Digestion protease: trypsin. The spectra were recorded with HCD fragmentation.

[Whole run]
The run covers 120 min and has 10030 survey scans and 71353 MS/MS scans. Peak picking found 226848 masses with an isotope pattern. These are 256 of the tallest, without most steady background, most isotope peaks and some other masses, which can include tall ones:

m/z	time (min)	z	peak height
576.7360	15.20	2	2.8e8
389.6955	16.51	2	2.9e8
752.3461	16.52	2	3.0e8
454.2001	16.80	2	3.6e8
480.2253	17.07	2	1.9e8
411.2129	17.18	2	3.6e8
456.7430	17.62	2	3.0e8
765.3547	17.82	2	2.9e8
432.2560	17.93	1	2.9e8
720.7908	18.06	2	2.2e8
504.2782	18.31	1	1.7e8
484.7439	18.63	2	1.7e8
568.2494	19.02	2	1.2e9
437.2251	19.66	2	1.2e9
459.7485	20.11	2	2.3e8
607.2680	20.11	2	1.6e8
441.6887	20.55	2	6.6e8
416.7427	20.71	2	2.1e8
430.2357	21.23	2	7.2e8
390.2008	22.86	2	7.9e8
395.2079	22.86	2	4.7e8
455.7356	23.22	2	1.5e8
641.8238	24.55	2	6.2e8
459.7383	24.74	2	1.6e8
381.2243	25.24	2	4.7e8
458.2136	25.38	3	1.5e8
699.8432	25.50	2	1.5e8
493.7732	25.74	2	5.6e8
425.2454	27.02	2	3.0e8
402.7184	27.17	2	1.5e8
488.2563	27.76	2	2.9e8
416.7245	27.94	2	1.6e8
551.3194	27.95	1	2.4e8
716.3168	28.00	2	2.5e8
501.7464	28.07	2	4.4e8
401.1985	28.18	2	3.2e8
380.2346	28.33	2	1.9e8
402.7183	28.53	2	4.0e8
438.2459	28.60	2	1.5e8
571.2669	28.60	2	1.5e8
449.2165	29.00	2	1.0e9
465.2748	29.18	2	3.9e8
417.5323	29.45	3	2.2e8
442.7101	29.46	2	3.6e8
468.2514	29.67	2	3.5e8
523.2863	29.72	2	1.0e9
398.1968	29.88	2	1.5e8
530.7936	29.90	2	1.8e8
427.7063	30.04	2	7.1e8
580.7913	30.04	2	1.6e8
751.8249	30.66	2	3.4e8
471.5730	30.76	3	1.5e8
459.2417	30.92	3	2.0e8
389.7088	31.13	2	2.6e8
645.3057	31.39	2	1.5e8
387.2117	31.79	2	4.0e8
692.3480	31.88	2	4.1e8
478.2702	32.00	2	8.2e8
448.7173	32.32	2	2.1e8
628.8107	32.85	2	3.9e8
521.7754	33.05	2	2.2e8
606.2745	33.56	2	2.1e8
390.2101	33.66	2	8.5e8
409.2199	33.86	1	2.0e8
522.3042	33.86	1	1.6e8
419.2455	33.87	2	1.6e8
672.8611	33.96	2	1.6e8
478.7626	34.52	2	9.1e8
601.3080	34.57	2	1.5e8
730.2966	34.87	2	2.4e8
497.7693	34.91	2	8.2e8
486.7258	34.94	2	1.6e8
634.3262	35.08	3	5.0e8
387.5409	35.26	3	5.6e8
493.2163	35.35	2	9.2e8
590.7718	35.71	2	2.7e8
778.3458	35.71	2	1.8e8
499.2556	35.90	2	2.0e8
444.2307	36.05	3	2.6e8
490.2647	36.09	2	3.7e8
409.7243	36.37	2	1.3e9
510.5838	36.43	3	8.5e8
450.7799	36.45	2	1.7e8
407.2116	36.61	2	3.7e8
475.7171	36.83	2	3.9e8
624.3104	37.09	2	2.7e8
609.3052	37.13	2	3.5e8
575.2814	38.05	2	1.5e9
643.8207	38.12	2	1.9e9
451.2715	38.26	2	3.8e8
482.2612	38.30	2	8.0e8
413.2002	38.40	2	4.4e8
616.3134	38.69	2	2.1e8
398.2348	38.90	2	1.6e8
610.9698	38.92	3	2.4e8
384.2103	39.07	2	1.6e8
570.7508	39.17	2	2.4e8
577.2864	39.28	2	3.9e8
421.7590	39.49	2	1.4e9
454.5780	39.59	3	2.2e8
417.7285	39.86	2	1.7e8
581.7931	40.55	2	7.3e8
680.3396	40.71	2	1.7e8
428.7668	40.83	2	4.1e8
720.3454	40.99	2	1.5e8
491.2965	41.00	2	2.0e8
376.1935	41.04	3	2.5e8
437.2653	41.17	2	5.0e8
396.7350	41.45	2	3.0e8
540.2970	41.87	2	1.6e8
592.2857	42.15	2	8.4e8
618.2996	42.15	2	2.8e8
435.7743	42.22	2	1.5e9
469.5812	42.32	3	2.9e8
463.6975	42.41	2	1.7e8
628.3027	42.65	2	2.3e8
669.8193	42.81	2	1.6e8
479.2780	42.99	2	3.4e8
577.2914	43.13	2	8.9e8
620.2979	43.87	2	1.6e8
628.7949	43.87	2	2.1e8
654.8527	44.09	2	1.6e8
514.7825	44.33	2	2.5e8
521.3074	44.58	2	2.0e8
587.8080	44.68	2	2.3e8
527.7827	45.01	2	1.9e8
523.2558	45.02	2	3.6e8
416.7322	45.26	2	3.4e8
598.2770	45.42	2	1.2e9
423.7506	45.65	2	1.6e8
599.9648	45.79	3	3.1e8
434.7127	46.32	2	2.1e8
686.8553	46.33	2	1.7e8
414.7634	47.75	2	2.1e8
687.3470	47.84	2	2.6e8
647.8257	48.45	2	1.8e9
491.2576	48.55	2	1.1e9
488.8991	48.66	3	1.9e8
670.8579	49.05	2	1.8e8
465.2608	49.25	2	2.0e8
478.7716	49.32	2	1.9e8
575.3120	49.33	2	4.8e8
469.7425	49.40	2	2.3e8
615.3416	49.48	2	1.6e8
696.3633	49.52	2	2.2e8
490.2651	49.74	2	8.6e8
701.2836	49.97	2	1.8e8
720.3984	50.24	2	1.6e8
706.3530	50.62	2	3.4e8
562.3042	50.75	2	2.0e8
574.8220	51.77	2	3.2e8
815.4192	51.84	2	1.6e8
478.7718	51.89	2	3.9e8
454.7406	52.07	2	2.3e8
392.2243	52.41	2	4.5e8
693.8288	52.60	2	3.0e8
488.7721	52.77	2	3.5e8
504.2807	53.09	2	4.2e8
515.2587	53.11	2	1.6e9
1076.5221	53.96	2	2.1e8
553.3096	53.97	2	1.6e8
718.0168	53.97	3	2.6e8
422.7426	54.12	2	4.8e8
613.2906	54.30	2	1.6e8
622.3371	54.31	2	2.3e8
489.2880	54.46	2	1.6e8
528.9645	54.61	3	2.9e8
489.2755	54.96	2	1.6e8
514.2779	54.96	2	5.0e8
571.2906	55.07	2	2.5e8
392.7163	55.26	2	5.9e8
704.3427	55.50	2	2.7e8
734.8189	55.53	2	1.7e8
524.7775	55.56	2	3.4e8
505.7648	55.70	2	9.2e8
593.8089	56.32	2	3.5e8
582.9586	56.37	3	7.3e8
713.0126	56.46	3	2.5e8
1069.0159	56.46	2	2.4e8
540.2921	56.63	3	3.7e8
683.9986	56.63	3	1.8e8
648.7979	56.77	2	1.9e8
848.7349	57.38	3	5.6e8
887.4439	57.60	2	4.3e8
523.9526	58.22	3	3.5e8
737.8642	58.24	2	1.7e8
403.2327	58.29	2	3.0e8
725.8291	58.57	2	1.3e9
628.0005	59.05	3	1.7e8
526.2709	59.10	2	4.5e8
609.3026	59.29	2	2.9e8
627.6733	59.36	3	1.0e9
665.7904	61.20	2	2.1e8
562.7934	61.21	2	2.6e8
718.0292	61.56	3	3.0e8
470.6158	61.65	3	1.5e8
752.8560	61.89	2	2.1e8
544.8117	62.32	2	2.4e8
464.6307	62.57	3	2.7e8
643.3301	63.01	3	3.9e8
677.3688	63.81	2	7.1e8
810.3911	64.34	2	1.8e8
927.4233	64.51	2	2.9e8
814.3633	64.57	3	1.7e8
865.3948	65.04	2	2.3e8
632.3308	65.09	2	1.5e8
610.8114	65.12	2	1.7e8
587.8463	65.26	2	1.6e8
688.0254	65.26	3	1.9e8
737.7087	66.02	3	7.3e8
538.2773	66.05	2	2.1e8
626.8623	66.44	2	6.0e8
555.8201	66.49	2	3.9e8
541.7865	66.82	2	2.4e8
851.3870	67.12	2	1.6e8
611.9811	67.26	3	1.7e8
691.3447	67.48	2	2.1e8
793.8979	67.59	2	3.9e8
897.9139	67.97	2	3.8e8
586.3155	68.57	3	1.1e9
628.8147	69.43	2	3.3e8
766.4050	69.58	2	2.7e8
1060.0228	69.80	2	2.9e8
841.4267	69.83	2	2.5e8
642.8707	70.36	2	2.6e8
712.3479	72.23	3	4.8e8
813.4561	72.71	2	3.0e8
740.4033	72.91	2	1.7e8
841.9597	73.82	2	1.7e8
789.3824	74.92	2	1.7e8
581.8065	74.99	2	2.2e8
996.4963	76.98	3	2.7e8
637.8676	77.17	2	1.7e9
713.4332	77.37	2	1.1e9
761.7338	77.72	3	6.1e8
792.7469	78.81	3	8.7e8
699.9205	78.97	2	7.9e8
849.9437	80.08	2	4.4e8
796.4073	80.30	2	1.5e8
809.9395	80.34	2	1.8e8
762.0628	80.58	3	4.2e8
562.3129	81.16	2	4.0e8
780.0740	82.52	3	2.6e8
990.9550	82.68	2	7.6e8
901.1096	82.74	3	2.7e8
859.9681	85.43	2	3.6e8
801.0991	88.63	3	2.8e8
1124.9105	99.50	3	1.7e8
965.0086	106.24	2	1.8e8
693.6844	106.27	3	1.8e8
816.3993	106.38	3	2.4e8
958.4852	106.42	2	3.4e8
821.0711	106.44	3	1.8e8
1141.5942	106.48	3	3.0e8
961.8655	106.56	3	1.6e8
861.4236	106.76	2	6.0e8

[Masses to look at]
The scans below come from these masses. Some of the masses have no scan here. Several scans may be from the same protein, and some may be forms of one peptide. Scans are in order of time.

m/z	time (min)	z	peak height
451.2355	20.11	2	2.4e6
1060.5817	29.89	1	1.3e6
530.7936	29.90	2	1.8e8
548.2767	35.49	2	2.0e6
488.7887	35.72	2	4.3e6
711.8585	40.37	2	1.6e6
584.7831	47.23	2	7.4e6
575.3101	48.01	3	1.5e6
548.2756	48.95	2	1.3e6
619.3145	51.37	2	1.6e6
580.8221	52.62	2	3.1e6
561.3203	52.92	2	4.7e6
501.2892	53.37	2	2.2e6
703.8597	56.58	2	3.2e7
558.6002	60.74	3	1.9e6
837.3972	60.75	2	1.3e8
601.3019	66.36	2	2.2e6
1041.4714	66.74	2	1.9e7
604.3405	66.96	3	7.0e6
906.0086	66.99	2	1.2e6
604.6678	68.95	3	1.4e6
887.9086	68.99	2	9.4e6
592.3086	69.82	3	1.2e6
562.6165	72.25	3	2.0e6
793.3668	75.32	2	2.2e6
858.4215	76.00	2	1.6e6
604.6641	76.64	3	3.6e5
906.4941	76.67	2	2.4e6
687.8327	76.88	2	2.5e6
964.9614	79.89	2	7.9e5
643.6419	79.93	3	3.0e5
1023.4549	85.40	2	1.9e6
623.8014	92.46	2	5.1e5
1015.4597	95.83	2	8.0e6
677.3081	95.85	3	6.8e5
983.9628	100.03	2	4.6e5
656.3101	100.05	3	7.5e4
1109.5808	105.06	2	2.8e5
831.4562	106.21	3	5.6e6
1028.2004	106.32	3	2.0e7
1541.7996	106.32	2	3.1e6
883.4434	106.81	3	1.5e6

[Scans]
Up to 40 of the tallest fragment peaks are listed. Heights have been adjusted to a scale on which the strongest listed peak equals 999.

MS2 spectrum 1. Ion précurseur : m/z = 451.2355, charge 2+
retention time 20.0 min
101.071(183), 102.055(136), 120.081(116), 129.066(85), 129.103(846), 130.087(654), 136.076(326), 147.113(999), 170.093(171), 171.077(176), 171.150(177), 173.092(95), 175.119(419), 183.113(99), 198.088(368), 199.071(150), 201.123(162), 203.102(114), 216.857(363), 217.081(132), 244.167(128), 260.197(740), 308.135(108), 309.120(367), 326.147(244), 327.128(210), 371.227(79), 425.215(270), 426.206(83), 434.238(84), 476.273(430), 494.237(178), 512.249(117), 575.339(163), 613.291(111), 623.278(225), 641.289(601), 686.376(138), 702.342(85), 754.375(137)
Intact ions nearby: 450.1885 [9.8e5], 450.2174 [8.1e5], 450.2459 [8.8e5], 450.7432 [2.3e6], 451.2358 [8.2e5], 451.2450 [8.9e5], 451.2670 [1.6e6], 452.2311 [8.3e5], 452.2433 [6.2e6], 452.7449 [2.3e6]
Shortlist:
  (pyro)-QSQVSELK - secure, 99%
Matched peaks: 101.071 immonium Q, 102.055 immonium E, 129.103 y1-H2O, 130.087 y1-NH3, 147.113 y1, 171.077 a2, 199.071 b2, 217.081 int SE, 260.197 y2, 309.120 b3-H2O, 327.128 b3, 371.227 y3-H2O, 476.273 y4, 575.339 y5, 686.376 y6-NH3

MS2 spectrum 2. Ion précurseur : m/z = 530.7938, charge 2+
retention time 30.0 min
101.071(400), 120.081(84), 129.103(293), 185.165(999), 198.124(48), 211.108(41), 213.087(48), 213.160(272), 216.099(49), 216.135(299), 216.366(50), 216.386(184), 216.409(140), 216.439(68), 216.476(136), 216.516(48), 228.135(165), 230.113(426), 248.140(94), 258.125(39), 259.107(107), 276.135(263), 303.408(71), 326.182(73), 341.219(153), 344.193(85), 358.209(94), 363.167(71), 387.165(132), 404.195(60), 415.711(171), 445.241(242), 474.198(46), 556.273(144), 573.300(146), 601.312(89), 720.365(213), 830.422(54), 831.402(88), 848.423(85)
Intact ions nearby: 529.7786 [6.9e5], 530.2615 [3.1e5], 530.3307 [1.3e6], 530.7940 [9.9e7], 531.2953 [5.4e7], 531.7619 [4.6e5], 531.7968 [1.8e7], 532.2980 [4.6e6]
Shortlist:
  IVQFQSKPN - secure, 99%
Matched peaks: 101.071 immonium Q, 120.081 immonium F, 185.165 a2, 198.124 int SK-H2O, 213.087 y2-NH3, 213.160 b2, 216.099 int QS, 216.135 int SK, 228.135 int VQ, 230.113 y2, 248.140 int QF-CO, 276.135 int QF, 326.182 int QSK-H2O, 341.219 b3, 344.193 int QSK, 358.209 y3, 363.167 int FQS, 404.195 int QFQ, 415.711 y7-H2O(2+), 445.241 y4, 556.273 y5-NH3, 573.300 y5, 720.365 y6, 830.422 y7-H2O, 831.402 y7-NH3, 848.423 y7

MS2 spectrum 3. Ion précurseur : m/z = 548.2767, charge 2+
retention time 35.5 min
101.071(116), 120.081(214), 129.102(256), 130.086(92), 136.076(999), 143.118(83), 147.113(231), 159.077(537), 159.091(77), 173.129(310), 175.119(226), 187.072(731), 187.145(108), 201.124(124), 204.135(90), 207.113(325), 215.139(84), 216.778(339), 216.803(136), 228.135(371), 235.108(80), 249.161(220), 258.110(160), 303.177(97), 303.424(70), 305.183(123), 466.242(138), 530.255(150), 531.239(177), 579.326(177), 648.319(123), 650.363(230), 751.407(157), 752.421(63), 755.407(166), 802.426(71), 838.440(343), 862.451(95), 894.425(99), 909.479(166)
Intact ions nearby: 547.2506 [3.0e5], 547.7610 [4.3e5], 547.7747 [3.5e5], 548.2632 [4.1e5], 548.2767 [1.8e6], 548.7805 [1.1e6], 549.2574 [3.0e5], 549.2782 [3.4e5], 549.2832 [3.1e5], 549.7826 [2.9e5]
Shortlist:
  DASATAIYGAR - uncertain, 60%
  DAASTAIYGAR - uncertain, 40%
Two adjacent residues could be the other way round.
Matched peaks for the first candidate: 136.076 immonium Y, 159.077 a2, 175.119 y1, 187.072 b2, 303.177 y3, 466.242 y4, 579.326 y5, 650.363 y6, 751.407 y7, 909.479 y9

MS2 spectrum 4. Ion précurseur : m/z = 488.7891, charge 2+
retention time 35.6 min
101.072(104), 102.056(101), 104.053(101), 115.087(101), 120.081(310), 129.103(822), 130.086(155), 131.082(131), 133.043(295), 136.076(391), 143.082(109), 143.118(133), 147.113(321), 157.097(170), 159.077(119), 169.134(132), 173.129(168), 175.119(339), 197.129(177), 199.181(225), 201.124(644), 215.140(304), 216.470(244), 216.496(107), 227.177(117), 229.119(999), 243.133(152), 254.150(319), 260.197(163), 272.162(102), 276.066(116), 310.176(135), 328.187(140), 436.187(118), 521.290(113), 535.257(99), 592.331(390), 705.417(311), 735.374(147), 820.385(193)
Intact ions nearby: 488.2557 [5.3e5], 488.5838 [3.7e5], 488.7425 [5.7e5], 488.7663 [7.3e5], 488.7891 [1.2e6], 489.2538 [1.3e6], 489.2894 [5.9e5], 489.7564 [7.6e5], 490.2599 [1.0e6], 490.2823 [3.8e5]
Shortlist:
  GTIIASSSIK - secure, 99%
Matched peaks: 129.103 y1-H2O, 130.086 y1-NH3, 131.082 a2, 147.113 y1, 159.077 b2, 254.150 b3-H2O, 260.197 y2, 272.162 b3, 521.290 y5, 592.331 y6, 705.417 y7

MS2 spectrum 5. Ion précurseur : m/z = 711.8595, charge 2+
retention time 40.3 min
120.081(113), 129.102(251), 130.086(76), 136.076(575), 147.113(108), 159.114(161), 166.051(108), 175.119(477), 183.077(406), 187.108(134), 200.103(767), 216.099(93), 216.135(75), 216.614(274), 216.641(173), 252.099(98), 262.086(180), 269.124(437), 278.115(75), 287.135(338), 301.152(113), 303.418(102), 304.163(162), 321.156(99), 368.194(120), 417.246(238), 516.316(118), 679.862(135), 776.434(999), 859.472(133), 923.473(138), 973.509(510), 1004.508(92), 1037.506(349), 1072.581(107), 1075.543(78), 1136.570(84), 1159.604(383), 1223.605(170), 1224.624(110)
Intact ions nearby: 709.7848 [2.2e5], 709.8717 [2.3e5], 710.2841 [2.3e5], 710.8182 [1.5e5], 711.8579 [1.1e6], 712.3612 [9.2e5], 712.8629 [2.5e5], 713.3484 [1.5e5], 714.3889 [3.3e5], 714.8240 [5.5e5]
Shortlist:
  AQSVNM(ox)PYVIER - secure, 99%
Matched peaks: 136.076 immonium Y, 159.114 int SV-CO, 175.119 y1, 183.077 b2-NH3, 187.108 int SV, 200.103 b2, 216.099 int QS, 262.086 int NM(ox), 269.124 b3-H2O, 287.135 b3, 301.152 int SVN, 304.163 y2, 368.194 b4-H2O, 417.246 y3, 516.316 y4, 679.862 precursor-CH4SO(2+), 776.434 y6, 859.472 y7-CH4SO, 923.473 y7, 973.509 y8-CH4SO, 1037.506 y8, 1072.581 y9-CH4SO, 1136.570 y9, 1223.605 y10

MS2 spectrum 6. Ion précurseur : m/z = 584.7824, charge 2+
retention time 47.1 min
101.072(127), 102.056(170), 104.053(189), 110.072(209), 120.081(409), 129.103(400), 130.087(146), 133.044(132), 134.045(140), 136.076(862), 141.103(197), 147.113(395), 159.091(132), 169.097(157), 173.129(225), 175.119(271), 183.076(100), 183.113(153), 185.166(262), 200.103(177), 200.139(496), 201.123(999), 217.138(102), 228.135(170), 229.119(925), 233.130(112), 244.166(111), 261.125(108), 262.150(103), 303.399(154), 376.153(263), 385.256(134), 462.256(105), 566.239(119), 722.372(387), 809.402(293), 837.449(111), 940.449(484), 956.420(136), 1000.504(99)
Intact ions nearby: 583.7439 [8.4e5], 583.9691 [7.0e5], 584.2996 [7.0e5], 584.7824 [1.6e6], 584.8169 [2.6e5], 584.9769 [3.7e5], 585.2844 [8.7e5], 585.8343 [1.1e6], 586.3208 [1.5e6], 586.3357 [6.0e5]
Shortlist:
  VEMSPYDLSK - secure, 99%
Matched peaks: 102.056 immonium E, 104.053 immonium M, 129.103 y1-H2O, 130.087 y1-NH3, 136.076 immonium Y, 147.113 y1, 201.123 a2, 229.119 b2, 233.130 int PY-CO, 261.125 int PY, 376.153 int PYD, 462.256 y4, 722.372 y6, 809.402 y7, 940.449 y8

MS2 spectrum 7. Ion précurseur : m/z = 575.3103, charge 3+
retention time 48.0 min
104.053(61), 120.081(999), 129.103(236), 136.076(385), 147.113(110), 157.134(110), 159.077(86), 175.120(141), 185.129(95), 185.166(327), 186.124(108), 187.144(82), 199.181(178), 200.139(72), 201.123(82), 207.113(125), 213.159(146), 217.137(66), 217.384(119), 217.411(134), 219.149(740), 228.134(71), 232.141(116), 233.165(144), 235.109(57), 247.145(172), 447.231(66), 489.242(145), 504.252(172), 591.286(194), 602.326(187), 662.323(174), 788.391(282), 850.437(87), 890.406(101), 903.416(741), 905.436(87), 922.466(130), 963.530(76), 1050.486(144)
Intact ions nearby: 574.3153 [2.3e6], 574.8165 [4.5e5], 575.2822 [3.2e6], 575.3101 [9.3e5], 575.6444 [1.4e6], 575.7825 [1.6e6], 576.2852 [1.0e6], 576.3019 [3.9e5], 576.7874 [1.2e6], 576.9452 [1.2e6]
Shortlist:
  VLAGKPYFSVASGGGTGR - probable, 90%
Matched peaks: 120.081 immonium F, 136.076 immonium Y, 157.134 int LA-CO, 159.077 int AS, 175.120 y1, 185.129 int LA, 185.166 a2, 186.124 int GK, 207.113 int FS-CO, 213.159 b2, 232.141 y2, 235.109 int FS, 447.231 y5, 489.242 y11-H2O(2+), 504.252 y6, 591.286 y7, 602.326 b12-NH3(2+), 662.323 y8, 963.530 b9

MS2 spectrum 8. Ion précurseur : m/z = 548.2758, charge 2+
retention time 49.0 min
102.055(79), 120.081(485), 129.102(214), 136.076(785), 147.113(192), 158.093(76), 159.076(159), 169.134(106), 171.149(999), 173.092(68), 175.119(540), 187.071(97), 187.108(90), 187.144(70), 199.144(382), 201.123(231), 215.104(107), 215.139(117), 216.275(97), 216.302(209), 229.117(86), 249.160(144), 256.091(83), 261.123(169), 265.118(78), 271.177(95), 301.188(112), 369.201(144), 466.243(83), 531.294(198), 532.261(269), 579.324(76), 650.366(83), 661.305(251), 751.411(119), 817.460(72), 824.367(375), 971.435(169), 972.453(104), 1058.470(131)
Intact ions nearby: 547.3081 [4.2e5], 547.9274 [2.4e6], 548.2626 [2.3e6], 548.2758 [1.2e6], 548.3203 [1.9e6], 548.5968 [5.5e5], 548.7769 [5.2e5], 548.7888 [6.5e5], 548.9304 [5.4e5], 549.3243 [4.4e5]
Shortlist:
  DASATAIYGAR - secure, 99%
Matched peaks: 136.076 immonium Y, 158.093 y1-NH3, 159.076 a2, 175.119 y1, 187.071 b2, 256.091 b3-H2O, 466.243 y4, 579.324 y5, 650.366 y6, 751.411 y7

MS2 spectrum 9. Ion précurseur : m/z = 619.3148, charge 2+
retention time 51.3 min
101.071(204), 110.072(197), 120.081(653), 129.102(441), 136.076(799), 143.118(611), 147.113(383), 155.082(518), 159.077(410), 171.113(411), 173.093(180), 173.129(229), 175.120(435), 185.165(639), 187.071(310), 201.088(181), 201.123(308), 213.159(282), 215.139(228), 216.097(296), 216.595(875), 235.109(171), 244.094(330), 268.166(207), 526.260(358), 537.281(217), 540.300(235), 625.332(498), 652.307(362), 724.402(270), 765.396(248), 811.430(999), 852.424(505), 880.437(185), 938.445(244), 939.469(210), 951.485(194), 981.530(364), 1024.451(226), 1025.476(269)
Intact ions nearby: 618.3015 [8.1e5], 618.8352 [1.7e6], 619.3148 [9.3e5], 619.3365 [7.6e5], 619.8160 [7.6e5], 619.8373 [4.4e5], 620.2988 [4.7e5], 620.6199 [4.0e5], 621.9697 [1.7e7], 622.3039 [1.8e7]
Shortlist:
  GLSQSIDFTGGR - secure, 99%
Matched peaks: 101.071 immonium Q, 120.081 immonium F, 143.118 a2, 171.113 b2, 175.120 y1, 216.097 int TGG, 537.281 y5, 652.307 y6, 765.396 y7, 852.424 y8
Probably co-isolated: TGPGLSVVSYTR (2+, m/z 618.83): 159.077 b2, 526.260 y4, 625.332 y5, 724.402 y6, 811.430 y7

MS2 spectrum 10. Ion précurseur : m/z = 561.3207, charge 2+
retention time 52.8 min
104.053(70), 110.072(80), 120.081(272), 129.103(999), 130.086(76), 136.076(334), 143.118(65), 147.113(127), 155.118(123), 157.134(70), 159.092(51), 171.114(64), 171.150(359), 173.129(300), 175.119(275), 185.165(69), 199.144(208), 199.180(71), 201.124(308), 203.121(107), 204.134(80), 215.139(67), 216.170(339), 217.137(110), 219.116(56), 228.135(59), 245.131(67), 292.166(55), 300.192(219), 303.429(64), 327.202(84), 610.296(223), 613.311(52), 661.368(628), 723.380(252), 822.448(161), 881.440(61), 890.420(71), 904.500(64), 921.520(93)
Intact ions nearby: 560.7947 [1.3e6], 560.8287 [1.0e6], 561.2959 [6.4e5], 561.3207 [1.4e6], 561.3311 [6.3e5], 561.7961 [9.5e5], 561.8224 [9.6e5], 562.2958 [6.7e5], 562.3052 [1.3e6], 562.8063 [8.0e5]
Shortlist:
  SIVVLGSGAYR - secure, 99%
Matched peaks: 136.076 immonium Y, 173.129 a2, 175.119 y1, 201.124 b2, 300.192 b3, 610.296 y6, 723.380 y7, 822.448 y8, 921.520 y9

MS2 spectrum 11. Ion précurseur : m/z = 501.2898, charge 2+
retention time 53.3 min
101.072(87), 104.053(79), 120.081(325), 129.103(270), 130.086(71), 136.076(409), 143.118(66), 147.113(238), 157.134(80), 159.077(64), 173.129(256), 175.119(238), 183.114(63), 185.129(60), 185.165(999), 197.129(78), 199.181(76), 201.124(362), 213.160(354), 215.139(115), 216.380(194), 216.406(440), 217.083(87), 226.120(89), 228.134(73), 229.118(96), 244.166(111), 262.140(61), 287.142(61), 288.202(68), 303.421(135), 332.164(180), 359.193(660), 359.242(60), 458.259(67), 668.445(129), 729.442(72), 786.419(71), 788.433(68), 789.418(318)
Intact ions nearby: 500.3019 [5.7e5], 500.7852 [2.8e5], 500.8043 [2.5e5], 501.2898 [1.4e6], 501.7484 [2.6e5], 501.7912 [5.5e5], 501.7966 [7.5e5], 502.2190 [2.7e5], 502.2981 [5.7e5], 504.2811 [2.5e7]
Shortlist:
  IVSIMVPDK - secure, 99%
Matched peaks: 104.053 immonium M, 129.103 y1-H2O, 130.086 y1-NH3, 147.113 y1, 185.165 a2, 213.160 b2, 262.140 y2, 332.164 int SIM, 359.193 y3, 458.259 y4, 789.418 y7

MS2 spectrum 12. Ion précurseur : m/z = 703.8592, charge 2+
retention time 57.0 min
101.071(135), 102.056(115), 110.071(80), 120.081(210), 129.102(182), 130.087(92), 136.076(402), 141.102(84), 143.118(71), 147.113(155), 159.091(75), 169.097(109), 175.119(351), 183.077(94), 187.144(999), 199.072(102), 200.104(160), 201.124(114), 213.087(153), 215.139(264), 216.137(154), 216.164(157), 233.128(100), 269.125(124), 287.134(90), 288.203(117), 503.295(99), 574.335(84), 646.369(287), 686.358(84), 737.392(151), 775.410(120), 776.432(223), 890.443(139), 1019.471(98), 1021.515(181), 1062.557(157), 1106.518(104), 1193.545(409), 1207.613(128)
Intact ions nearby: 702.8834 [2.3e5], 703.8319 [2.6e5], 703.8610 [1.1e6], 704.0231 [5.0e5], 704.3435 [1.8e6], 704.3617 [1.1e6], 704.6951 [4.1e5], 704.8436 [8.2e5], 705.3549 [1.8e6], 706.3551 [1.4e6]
Relative to scan 5, the neutral mass is about 16.00 Da lighter. Shared peaks include that scan's b2, b3, y1 and y6. Moved by the same mass: that scan's y8 to 1021.515, y10 to 1207.613.
Shortlist:
  AQSVNMPYVIER - probable, 90%
Matched peaks: 101.071 immonium Q, 102.056 immonium E, 136.076 immonium Y, 175.119 y1, 183.077 b2-NH3, 200.104 b2, 269.125 b3-H2O, 287.134 b3, 776.432 y6, 890.443 y7-NH3, 1021.515 y8, 1207.613 y10
Probably co-isolated: TISSEDEPFNLR (2+, m/z 704.34): 215.139 b2, 288.203 y2, 646.369 y5, 775.410 y6, 1106.518 y9, 1193.545 y10

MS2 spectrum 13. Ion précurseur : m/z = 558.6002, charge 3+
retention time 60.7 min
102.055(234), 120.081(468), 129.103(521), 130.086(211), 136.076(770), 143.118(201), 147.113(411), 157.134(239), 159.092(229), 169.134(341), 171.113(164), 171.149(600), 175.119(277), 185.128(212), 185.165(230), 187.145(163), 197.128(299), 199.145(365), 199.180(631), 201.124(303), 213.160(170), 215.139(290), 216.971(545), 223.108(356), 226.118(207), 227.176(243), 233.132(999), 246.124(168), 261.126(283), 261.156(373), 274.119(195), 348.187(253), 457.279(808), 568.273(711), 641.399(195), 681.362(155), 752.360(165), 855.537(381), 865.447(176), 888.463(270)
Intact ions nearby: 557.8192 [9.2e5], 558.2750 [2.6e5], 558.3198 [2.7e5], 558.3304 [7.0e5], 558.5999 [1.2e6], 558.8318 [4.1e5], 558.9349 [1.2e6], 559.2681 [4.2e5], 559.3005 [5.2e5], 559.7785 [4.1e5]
Shortlist:
  VVSWYDNEIGYSNK - probable, 90%
Matched peaks: 102.055 immonium E, 129.103 y1-H2O, 130.086 y1-NH3, 136.076 immonium Y, 147.113 y1, 159.092 immonium W, 171.149 a2, 199.145 b2, 261.156 y2, 348.187 y3, 568.273 y5, 681.362 y6

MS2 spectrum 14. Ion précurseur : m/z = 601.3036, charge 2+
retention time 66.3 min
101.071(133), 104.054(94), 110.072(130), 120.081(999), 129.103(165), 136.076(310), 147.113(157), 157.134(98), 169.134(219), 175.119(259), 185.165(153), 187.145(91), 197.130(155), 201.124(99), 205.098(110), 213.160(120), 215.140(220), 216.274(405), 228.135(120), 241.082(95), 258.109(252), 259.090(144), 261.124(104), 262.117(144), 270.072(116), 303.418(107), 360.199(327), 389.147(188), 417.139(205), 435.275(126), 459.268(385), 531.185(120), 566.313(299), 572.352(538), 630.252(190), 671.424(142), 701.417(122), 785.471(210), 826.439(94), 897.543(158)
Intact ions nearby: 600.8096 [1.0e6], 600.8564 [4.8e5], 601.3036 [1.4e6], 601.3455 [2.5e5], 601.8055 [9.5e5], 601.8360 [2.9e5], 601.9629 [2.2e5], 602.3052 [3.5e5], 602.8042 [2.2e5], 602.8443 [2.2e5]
Shortlist:
  DN(-nh3)GFNVIVGQR - favoured, 70%
Matched peaks: 101.071 immonium Q, 120.081 immonium F, 175.119 y1, 185.165 int VI-CO, 205.098 int GF, 213.160 int VI, 262.117 int FN, 270.072 b3, 360.199 y3, 389.147 a4, 417.139 b4, 459.268 y4, 531.185 b5, 572.352 y5, 630.252 b6, 671.424 y6, 785.471 y7

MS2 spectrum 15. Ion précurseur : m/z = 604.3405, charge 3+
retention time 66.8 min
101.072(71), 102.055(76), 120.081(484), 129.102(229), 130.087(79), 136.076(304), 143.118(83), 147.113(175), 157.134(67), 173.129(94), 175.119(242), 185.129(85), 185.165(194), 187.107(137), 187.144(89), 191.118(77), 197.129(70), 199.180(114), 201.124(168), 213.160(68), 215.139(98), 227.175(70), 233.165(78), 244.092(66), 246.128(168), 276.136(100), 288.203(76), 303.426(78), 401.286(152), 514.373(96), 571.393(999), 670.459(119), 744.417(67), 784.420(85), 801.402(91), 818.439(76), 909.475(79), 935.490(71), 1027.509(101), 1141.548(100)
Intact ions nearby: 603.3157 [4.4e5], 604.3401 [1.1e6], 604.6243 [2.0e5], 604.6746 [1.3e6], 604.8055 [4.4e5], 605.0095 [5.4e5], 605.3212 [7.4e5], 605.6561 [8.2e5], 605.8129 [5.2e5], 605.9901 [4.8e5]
Shortlist:
  KLLDQGEAGDNVGLLLR - secure, 99%
Matched peaks: 101.072 immonium Q, 102.055 immonium E, 175.119 y1, 244.092 int AGD, 288.203 y2, 401.286 y3, 514.373 y4, 571.393 y5, 670.459 y6, 784.420 b7, 1027.509 b10, 1141.548 b11

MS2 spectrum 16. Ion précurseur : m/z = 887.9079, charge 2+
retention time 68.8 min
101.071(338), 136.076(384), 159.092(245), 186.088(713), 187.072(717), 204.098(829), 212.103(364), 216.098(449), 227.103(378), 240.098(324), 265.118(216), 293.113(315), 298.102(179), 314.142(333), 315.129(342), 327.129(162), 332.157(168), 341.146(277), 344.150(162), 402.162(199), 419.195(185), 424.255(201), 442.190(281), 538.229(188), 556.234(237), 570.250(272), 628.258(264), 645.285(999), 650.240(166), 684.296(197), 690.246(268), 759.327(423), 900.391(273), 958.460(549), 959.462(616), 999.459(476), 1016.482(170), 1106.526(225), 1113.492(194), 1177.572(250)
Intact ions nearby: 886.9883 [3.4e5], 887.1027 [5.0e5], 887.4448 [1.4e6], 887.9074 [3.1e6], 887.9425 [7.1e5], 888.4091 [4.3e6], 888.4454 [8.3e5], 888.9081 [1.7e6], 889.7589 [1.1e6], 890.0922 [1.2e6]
Shortlist:
  YEGNWGPLVNPESQQG - probable, 90%
Matched peaks: 101.071 immonium Q, 136.076 immonium Y, 159.092 immonium W, 186.088 y2-H2O, 187.072 y2-NH3, 204.098 y2, 212.103 int NP, 216.098 int SQ, 227.103 int PE, 265.118 a2, 293.113 b2, 315.129 y3-NH3, 332.157 y3, 341.146 int NPE, 402.162 y4-NH3, 424.255 int PLVN, 570.250 int PESQQ, 628.258 y6-NH3, 645.285 y6, 759.327 y7, 900.391 b8-NH3, 999.459 b9-NH3, 1016.482 b9, 1113.492 b10-NH3

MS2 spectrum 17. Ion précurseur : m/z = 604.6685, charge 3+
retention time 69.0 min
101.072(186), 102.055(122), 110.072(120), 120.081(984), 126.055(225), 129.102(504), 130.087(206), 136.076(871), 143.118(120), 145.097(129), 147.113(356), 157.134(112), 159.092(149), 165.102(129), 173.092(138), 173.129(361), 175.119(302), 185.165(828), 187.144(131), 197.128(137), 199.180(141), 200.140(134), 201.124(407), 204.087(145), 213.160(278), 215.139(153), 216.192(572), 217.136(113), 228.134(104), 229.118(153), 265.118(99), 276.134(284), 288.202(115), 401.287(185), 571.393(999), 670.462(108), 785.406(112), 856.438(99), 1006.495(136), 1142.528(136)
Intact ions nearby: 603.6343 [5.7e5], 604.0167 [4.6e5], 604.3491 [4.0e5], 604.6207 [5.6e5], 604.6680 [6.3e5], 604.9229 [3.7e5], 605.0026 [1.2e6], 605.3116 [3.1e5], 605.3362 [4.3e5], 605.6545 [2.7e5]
Compared with scan 15, the neutral mass is about 0.98 Da heavier. Recurring here: that scan's y1, y2, y3, y5 and y6. Shifted by that mass: scan 15's b7 to 785.406, b11 to 1142.528.
Shortlist:
  KLLDQ(deam)GEAGDNVGLLLR - favoured, 80%
Matched peaks: 102.055 immonium E, 175.119 y1, 288.202 y2, 401.287 y3, 571.393 y5, 670.462 y6, 785.406 b7, 856.438 b8, 1142.528 b11

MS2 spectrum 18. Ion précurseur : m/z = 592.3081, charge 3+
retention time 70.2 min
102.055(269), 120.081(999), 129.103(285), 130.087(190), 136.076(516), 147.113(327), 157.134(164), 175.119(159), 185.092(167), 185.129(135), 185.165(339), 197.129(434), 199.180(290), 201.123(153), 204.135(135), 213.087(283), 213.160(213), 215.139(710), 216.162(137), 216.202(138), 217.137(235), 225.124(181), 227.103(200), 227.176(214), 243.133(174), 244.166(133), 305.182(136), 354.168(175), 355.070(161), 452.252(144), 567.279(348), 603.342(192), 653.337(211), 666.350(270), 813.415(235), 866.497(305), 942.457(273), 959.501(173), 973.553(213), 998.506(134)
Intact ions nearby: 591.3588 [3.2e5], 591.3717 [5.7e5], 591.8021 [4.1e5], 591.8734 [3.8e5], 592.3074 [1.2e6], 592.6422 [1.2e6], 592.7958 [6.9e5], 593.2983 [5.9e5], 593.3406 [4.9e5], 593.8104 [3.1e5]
Shortlist:
  VPDEEPELPHALLGMK - probable, 90%
Matched peaks: 102.055 immonium E, 129.103 y1-H2O, 130.087 y1-NH3, 147.113 y1, 197.129 b2, 603.342 y11(2+), 866.497 y8

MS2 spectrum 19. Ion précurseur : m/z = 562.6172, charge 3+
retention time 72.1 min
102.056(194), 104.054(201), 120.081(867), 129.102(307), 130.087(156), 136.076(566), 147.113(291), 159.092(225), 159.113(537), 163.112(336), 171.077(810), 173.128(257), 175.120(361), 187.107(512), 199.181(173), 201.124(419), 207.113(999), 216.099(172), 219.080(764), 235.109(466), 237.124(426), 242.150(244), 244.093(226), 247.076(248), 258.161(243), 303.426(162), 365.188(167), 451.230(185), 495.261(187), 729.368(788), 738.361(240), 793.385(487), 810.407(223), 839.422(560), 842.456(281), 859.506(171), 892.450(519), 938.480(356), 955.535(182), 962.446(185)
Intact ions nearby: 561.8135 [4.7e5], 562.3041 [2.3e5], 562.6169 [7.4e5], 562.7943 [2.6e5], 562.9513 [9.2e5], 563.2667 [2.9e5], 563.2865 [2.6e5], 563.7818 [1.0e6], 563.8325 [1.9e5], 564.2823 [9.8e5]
Shortlist:
  DMNEGALLLPHFNSK - probable, 90%
Matched peaks: 102.056 immonium E, 104.054 immonium M, 120.081 immonium F, 129.102 y1-H2O, 130.087 y1-NH3, 147.113 y1, 219.080 a2, 242.150 int GAL, 247.076 b2, 365.188 y6(2+), 495.261 y4, 729.368 y6, 842.456 y7, 955.535 y8

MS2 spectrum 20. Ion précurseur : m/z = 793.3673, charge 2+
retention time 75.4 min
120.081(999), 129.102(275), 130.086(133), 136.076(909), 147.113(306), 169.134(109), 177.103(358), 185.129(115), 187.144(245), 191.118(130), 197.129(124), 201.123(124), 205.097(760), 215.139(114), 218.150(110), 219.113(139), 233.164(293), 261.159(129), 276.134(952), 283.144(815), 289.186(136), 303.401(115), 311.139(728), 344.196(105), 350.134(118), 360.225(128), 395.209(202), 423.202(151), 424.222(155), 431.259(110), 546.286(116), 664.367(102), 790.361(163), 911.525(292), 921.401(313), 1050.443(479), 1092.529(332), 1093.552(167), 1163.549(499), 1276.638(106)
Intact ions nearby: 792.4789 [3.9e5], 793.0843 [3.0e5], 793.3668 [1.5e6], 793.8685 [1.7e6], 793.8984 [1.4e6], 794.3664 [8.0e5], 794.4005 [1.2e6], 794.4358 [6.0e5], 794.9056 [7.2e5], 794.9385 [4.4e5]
Shortlist:
  GFAFIEMEDDAAAAK - secure, 99%
Matched peaks: 120.081 immonium F, 129.102 y1-H2O, 130.086 y1-NH3, 147.113 y1, 177.103 a2, 191.118 int FA-CO, 201.123 y2-NH3, 205.097 b2, 218.150 y2, 219.113 int FA, 233.164 int FI-CO, 261.159 int FI, 276.134 b3, 289.186 y3, 360.225 y4, 395.209 a4, 423.202 b4, 431.259 y5, 546.286 y6, 790.361 y8, 921.401 y9, 1050.443 y10

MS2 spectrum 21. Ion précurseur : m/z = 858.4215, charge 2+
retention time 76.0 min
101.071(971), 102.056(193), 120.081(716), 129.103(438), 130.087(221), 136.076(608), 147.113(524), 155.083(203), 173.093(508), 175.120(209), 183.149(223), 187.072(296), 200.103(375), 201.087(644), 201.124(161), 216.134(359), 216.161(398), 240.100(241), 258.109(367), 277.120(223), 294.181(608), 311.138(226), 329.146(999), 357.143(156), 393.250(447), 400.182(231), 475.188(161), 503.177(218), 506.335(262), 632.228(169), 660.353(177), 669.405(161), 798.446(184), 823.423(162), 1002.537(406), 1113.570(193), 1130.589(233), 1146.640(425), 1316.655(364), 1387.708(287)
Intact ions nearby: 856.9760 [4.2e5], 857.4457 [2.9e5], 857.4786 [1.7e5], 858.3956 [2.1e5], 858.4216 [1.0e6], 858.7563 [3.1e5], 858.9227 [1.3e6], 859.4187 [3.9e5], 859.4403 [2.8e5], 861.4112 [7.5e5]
Shortlist:
  AEQAGEQGFEYIVFK - secure, 99%
Matched peaks: 101.071 immonium Q, 102.056 immonium E, 120.081 immonium F, 129.103 y1-H2O, 130.087 y1-NH3, 136.076 immonium Y, 147.113 y1, 173.093 a2, 187.072 int GE, 200.103 int QA, 201.087 b2, 240.100 int EQ-H2O, 258.109 int EQ, 277.120 int FE, 294.181 y2, 311.138 b3-H2O, 329.146 b3, 393.250 y3, 400.182 b4, 506.335 y4, 669.405 y5, 798.446 y6, 1002.537 y8, 1113.570 y9-NH3, 1130.589 y9, 1316.655 y11

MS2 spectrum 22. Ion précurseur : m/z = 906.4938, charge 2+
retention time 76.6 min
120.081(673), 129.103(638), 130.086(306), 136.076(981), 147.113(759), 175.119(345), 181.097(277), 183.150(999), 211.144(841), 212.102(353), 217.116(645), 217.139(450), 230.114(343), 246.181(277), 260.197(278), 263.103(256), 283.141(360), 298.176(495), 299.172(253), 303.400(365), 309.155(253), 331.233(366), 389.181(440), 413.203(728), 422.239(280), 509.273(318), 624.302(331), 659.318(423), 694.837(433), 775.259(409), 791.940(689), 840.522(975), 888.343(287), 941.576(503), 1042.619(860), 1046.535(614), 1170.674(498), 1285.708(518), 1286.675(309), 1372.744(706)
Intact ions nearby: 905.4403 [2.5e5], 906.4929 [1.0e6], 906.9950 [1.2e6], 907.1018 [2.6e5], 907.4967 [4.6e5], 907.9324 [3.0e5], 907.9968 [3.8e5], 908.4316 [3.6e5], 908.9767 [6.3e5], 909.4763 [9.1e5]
Shortlist:
  AGTPLSDGATTPADILAIK - secure, 99%
Matched peaks: 129.103 y1-H2O, 130.086 y1-NH3, 147.113 y1, 183.150 int PL-CO, 211.144 int PL, 212.102 b3-H2O, 230.114 b3, 260.197 y2, 298.176 int PLS, 309.155 b4-H2O, 331.233 y3, 413.203 int PLSD, 422.239 b5-H2O, 509.273 b6-H2O, 624.302 b7-H2O, 791.940 y16(2+), 840.522 y8, 941.576 y9, 1042.619 y10, 1170.674 y12, 1285.708 y13, 1372.744 y14

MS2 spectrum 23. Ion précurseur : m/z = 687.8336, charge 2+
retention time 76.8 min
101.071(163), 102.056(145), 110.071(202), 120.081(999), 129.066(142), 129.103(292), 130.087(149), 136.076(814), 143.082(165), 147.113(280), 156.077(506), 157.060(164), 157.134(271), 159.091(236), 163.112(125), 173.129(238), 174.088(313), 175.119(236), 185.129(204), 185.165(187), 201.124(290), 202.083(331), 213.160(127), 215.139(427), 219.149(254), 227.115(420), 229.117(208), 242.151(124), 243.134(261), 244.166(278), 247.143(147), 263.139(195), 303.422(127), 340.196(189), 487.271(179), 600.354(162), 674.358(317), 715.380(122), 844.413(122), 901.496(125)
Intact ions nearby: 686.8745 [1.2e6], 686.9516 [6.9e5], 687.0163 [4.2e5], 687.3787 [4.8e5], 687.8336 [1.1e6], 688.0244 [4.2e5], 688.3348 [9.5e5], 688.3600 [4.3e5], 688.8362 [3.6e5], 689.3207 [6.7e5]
Shortlist:
  NSTDLEDIFIAH - secure, 99%
Matched peaks: 102.056 immonium E, 110.071 immonium H, 120.081 immonium F, 156.077 y1, 174.088 a2, 202.083 b2, 227.115 y2, 340.196 y3, 487.271 y4, 600.354 y5, 715.380 y6, 844.413 y7

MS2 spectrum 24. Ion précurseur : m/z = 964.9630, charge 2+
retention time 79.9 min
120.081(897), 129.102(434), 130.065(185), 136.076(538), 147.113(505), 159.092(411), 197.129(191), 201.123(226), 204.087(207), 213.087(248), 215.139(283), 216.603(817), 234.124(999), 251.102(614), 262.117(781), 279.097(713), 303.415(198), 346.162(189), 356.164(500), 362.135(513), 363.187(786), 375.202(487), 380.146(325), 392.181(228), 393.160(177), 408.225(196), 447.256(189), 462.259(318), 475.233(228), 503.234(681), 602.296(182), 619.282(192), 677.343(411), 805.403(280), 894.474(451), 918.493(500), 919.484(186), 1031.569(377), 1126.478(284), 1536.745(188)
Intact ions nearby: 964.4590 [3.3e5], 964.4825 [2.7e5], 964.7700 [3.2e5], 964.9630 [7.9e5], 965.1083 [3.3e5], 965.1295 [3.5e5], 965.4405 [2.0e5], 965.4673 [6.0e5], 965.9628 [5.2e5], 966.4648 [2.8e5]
Shortlist:
  NFMDENFLLQTETAQK - secure, 99%
Matched peaks: 120.081 immonium F, 129.102 y1-H2O, 147.113 y1, 234.124 a2, 262.117 b2, 375.202 int NFL, 393.160 b3, 447.256 y4, 677.343 y6, 805.403 y7, 918.493 y8, 1031.569 y9, 1536.745 y13

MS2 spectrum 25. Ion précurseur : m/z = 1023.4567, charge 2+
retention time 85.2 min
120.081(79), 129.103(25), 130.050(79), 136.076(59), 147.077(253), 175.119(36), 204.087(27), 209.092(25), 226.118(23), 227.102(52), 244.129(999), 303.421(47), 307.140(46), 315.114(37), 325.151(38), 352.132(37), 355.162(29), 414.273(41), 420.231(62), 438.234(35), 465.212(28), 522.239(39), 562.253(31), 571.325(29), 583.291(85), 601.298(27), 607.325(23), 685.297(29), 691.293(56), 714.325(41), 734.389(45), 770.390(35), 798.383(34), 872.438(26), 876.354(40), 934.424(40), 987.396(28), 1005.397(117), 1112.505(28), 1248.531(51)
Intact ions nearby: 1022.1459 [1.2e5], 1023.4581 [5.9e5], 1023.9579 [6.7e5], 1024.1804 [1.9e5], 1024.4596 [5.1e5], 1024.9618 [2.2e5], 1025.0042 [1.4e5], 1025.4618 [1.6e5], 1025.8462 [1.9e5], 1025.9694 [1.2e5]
Shortlist:
  GIFGM(ox)IYPGC(cam)PSTFEEPQ - probable, 85%
Matched peaks: 120.081 immonium F, 130.050 y1-NH3, 136.076 immonium Y, 147.077 y1, 226.118 y2-H2O, 227.102 y2-NH3, 244.129 y2, 315.114 int PGC(cam), 352.132 int FGM(ox), 355.162 y3-H2O, 522.239 b5, 562.253 int PSTFE, 571.325 b6-CH4SO, 691.293 int PSTFEE, 734.389 b7-CH4SO, 770.390 a7, 798.383 b7, 934.424 y8, 1112.505 b10, 1248.531 y11

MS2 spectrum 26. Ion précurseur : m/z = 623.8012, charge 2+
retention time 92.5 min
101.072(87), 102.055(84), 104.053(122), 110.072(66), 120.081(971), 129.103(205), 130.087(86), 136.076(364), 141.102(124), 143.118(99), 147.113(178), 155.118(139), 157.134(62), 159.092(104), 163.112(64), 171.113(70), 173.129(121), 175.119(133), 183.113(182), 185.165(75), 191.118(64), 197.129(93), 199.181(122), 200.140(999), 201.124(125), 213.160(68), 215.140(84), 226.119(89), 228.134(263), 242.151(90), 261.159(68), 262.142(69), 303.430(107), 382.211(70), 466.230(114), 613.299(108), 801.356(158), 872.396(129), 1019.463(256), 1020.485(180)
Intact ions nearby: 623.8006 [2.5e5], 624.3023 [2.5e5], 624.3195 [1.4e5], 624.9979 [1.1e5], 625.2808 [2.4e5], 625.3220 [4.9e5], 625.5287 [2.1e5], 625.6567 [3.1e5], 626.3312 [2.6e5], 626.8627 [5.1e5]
Shortlist:
  NIFAGMFGFDK - secure, 99%
Matched peaks: 104.053 immonium M, 120.081 immonium F, 129.103 y1-H2O, 130.087 y1-NH3, 147.113 y1, 200.140 a2, 228.134 b2, 261.159 int IF, 262.142 y2, 466.230 y4, 613.299 y5, 801.356 y7, 872.396 y8, 1019.463 y9

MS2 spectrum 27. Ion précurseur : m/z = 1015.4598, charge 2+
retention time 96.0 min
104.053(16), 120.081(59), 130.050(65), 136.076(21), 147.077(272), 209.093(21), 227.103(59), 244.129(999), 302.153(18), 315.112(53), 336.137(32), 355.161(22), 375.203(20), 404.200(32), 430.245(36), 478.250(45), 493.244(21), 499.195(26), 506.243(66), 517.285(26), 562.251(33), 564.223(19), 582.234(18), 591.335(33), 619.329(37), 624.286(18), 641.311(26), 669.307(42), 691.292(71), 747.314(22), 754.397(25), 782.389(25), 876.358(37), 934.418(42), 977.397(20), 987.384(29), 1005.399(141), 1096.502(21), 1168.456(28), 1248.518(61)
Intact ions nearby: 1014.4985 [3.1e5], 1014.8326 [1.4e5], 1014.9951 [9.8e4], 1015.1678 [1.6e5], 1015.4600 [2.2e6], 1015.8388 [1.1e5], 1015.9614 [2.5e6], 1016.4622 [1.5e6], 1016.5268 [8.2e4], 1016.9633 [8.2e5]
Against scan 25, the neutral mass is about 15.99 Da lighter. The peaks in common include scan 25's y1, y2, y8 and y11. Shifted by that mass: scan 25's b5 to 506.243, b7 to 782.389, b10 to 1096.502.
Shortlist:
  GIFGMIYPGC(cam)PSTFEEPQ - probable, 90%
Matched peaks: 104.053 immonium M, 120.081 immonium F, 130.050 y1-NH3, 136.076 immonium Y, 147.077 y1, 227.103 y2-NH3, 244.129 y2, 302.153 int GMI, 315.112 int PGC(cam), 336.137 int FGM, 355.161 y3-H2O, 375.203 b4, 478.250 a5, 499.195 int PGC(cam)PS, 506.243 b5, 562.251 int PSTFE, 591.335 a6, 619.329 b6, 691.292 int PSTFEE, 754.397 a7, 782.389 b7, 934.418 y8, 1096.502 b10, 1248.518 y11

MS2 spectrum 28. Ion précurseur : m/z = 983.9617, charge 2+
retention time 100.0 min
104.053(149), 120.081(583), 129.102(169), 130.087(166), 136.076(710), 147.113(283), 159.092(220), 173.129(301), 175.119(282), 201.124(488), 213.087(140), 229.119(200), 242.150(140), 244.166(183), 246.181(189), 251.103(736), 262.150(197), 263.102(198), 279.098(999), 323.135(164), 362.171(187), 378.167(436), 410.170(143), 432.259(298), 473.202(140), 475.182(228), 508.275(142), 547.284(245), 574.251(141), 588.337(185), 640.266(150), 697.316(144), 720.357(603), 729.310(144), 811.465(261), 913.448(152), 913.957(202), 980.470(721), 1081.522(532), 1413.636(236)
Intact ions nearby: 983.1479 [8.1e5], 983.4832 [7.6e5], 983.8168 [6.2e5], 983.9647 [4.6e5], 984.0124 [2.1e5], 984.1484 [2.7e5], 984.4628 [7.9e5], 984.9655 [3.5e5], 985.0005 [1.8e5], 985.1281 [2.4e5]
Shortlist:
  DYVFDFVTPYPDFDVK - secure, 99%
Matched peaks: 120.081 immonium F, 129.102 y1-H2O, 130.087 y1-NH3, 136.076 immonium Y, 147.113 y1, 173.129 int VT-CO, 201.124 int VT, 213.087 int PD, 246.181 y2, 251.103 a2, 263.102 int FD, 279.098 b2, 362.171 int VFD, 378.167 b3, 410.170 int FDF, 473.202 int PYPD, 475.182 int PDFD, 508.275 y4, 574.251 int PDFDV, 640.266 b5, 720.357 y6, 980.470 y8, 1081.522 y9

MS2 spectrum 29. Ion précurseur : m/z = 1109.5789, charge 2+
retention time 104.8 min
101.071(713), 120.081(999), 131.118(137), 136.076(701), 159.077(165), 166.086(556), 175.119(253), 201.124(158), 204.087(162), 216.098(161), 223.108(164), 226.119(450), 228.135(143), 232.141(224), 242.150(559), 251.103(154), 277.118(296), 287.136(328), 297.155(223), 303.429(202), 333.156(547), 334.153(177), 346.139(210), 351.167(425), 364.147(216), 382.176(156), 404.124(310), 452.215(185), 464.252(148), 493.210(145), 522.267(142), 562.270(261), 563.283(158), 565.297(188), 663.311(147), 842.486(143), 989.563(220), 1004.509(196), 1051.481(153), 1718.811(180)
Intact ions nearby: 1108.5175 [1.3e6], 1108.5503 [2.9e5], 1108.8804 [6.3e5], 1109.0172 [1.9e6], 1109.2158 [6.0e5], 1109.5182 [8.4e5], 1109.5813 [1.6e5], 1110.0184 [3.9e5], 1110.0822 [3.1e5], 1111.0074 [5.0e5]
Shortlist:
  PQAGSVTTATSLDFPALSWLR - favoured, 80%
Matched peaks: 101.071 immonium Q, 120.081 immonium F, 175.119 y1, 216.098 int AGS, 226.119 b2, 297.155 b3, 522.267 b6-H2O, 842.486 y7, 989.563 y8

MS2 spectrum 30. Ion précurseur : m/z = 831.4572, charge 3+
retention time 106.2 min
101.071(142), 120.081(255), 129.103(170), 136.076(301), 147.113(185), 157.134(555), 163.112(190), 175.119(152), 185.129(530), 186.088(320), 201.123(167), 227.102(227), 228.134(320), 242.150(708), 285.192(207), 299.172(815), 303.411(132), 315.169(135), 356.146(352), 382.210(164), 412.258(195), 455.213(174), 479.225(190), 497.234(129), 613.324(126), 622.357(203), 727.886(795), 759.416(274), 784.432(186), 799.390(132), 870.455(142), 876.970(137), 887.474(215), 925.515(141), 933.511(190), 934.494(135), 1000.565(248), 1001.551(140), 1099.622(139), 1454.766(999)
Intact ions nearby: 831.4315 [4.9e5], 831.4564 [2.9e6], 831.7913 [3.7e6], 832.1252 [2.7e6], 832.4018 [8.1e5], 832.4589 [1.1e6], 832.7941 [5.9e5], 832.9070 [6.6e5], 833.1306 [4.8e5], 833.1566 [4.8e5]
Shortlist:
  LAGANSLLNALPEEVIQHTFNLK - secure, 99%
Matched peaks: 101.071 immonium Q, 120.081 immonium F, 129.103 y1-H2O, 147.113 y1, 157.134 a2, 185.129 b2, 186.088 int AN, 201.123 int SL, 227.102 int PE, 228.134 int LN, 242.150 b3, 299.172 int LNA, 315.169 int NSL, 356.146 int PEE, 412.258 int LLNA, 455.213 int PEEV, 497.234 b6-NH3, 622.357 y5, 727.886 y12(2+), 759.416 y6, 784.432 y13(2+), 870.455 y7-NH3, 876.970 y15(2+), 887.474 y7, 925.515 b10, 933.511 y16(2+), 1000.565 y8, 1099.622 y9, 1454.766 y12

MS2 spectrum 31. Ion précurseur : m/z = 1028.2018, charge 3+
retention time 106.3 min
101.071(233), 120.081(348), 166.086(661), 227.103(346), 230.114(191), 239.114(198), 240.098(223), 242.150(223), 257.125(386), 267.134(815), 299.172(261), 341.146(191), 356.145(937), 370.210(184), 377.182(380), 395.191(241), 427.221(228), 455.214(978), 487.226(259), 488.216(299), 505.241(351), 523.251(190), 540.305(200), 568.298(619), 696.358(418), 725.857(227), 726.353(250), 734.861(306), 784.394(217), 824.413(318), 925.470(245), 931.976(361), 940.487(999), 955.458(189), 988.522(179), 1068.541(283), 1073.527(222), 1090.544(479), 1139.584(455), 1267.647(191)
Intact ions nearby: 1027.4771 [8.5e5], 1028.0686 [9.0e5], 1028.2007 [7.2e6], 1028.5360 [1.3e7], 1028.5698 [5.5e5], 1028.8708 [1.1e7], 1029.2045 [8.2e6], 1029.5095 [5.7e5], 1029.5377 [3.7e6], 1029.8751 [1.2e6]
Shortlist:
  TNDRPSIGNLAGANSLLNALPEEVIQQTF - probable, 90%
Matched peaks: 101.071 immonium Q, 120.081 immonium F, 166.086 y1, 227.103 int PE, 230.114 int QT, 242.150 int IQ, 257.125 int QQ, 267.134 y2, 299.172 int NLA, 356.145 int PEE, 370.210 int IQQ, 377.182 y3-H2O, 395.191 y3, 455.214 int PEEV, 487.226 b4, 505.241 y4-H2O, 523.251 y4, 568.298 int PEEVI, 696.358 int PEEVIQ, 725.857 b15-H2O(2+), 726.353 b15-NH3(2+), 734.861 b15(2+), 784.394 b7, 931.976 b19-NH3(2+), 940.487 b19(2+), 955.458 b9, 988.522 b20-NH3(2+), 1068.541 b10, 1073.527 y9-NH3, 1090.544 y9, 1139.584 b11, 1267.647 b13

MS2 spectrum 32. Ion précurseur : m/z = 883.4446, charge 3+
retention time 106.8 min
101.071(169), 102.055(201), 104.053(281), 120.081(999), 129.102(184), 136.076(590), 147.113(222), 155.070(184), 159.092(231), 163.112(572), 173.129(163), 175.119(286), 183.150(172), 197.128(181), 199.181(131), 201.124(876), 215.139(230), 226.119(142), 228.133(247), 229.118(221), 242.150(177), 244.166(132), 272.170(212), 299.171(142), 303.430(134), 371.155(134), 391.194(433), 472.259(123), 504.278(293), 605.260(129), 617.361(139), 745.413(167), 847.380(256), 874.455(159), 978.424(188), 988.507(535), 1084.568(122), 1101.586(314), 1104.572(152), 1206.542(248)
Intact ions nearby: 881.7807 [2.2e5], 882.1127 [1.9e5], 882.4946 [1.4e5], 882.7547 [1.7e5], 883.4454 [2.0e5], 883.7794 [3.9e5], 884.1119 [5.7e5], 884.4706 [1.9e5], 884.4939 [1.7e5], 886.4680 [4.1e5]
Shortlist:
  DIPGDTSFLEMLDILNEQLISER - probable, 90%
Matched peaks: 101.071 immonium Q, 102.055 immonium E, 104.053 immonium M, 120.081 immonium F, 175.119 y1, 201.124 a2, 228.133 int LN, 229.118 b2, 242.150 int QL, 371.155 int PGDT, 391.194 y3, 504.278 y4, 605.260 int PGDTSF, 617.361 y5, 745.413 y6, 874.455 y7, 988.507 y8, 1084.568 y9-NH3, 1101.586 y9, 1206.542 b11

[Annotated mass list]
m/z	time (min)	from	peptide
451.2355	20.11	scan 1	(pyro)-QSQVSELK
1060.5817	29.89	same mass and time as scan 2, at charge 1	IVQFQSKPN
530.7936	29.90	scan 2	IVQFQSKPN
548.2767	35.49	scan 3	DASATAIYGAR (uncertain)
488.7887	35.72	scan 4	GTIIASSSIK
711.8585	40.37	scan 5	AQSVNM(ox)PYVIER
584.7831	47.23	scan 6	VEMSPYDLSK
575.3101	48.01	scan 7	VLAGKPYFSVASGGGTGR
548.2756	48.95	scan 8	DASATAIYGAR
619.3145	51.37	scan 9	GLSQSIDFTGGR
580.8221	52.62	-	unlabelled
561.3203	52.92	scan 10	SIVVLGSGAYR
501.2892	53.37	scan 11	IVSIMVPDK
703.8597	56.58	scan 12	AQSVNMPYVIER
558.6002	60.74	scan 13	VVSWYDNEIGYSNK
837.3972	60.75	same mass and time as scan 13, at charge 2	VVSWYDNEIGYSNK
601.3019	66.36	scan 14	DN(-nh3)GFNVIVGQR (uncertain)
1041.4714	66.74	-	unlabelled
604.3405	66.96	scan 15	KLLDQGEAGDNVGLLLR
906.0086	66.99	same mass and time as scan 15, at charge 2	KLLDQGEAGDNVGLLLR
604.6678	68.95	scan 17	KLLDQ(deam)GEAGDNVGLLLR (uncertain)
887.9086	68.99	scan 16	YEGNWGPLVNPESQQG
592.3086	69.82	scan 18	VPDEEPELPHALLGMK
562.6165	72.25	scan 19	DMNEGALLLPHFNSK
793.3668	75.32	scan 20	GFAFIEMEDDAAAAK
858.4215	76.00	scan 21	AEQAGEQGFEYIVFK
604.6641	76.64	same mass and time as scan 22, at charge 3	AGTPLSDGATTPADILAIK
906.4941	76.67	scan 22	AGTPLSDGATTPADILAIK
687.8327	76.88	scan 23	NSTDLEDIFIAH
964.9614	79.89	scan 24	NFMDENFLLQTETAQK
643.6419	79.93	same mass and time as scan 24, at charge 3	NFMDENFLLQTETAQK
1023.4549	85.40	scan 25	GIFGM(ox)IYPGC(cam)PSTFEEPQ
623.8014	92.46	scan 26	NIFAGMFGFDK
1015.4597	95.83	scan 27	GIFGMIYPGC(cam)PSTFEEPQ
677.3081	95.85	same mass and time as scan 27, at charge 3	GIFGMIYPGC(cam)PSTFEEPQ
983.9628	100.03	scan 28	DYVFDFVTPYPDFDVK
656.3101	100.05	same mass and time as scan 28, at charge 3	DYVFDFVTPYPDFDVK
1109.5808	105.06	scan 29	PQAGSVTTATSLDFPALSWLR (uncertain)
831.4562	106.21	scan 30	LAGANSLLNALPEEVIQHTFNLK
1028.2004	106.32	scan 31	TNDRPSIGNLAGANSLLNALPEEVIQQTF
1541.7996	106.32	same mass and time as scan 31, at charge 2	TNDRPSIGNLAGANSLLNALPEEVIQQTF
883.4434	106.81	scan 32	DIPGDTSFLEMLDILNEQLISER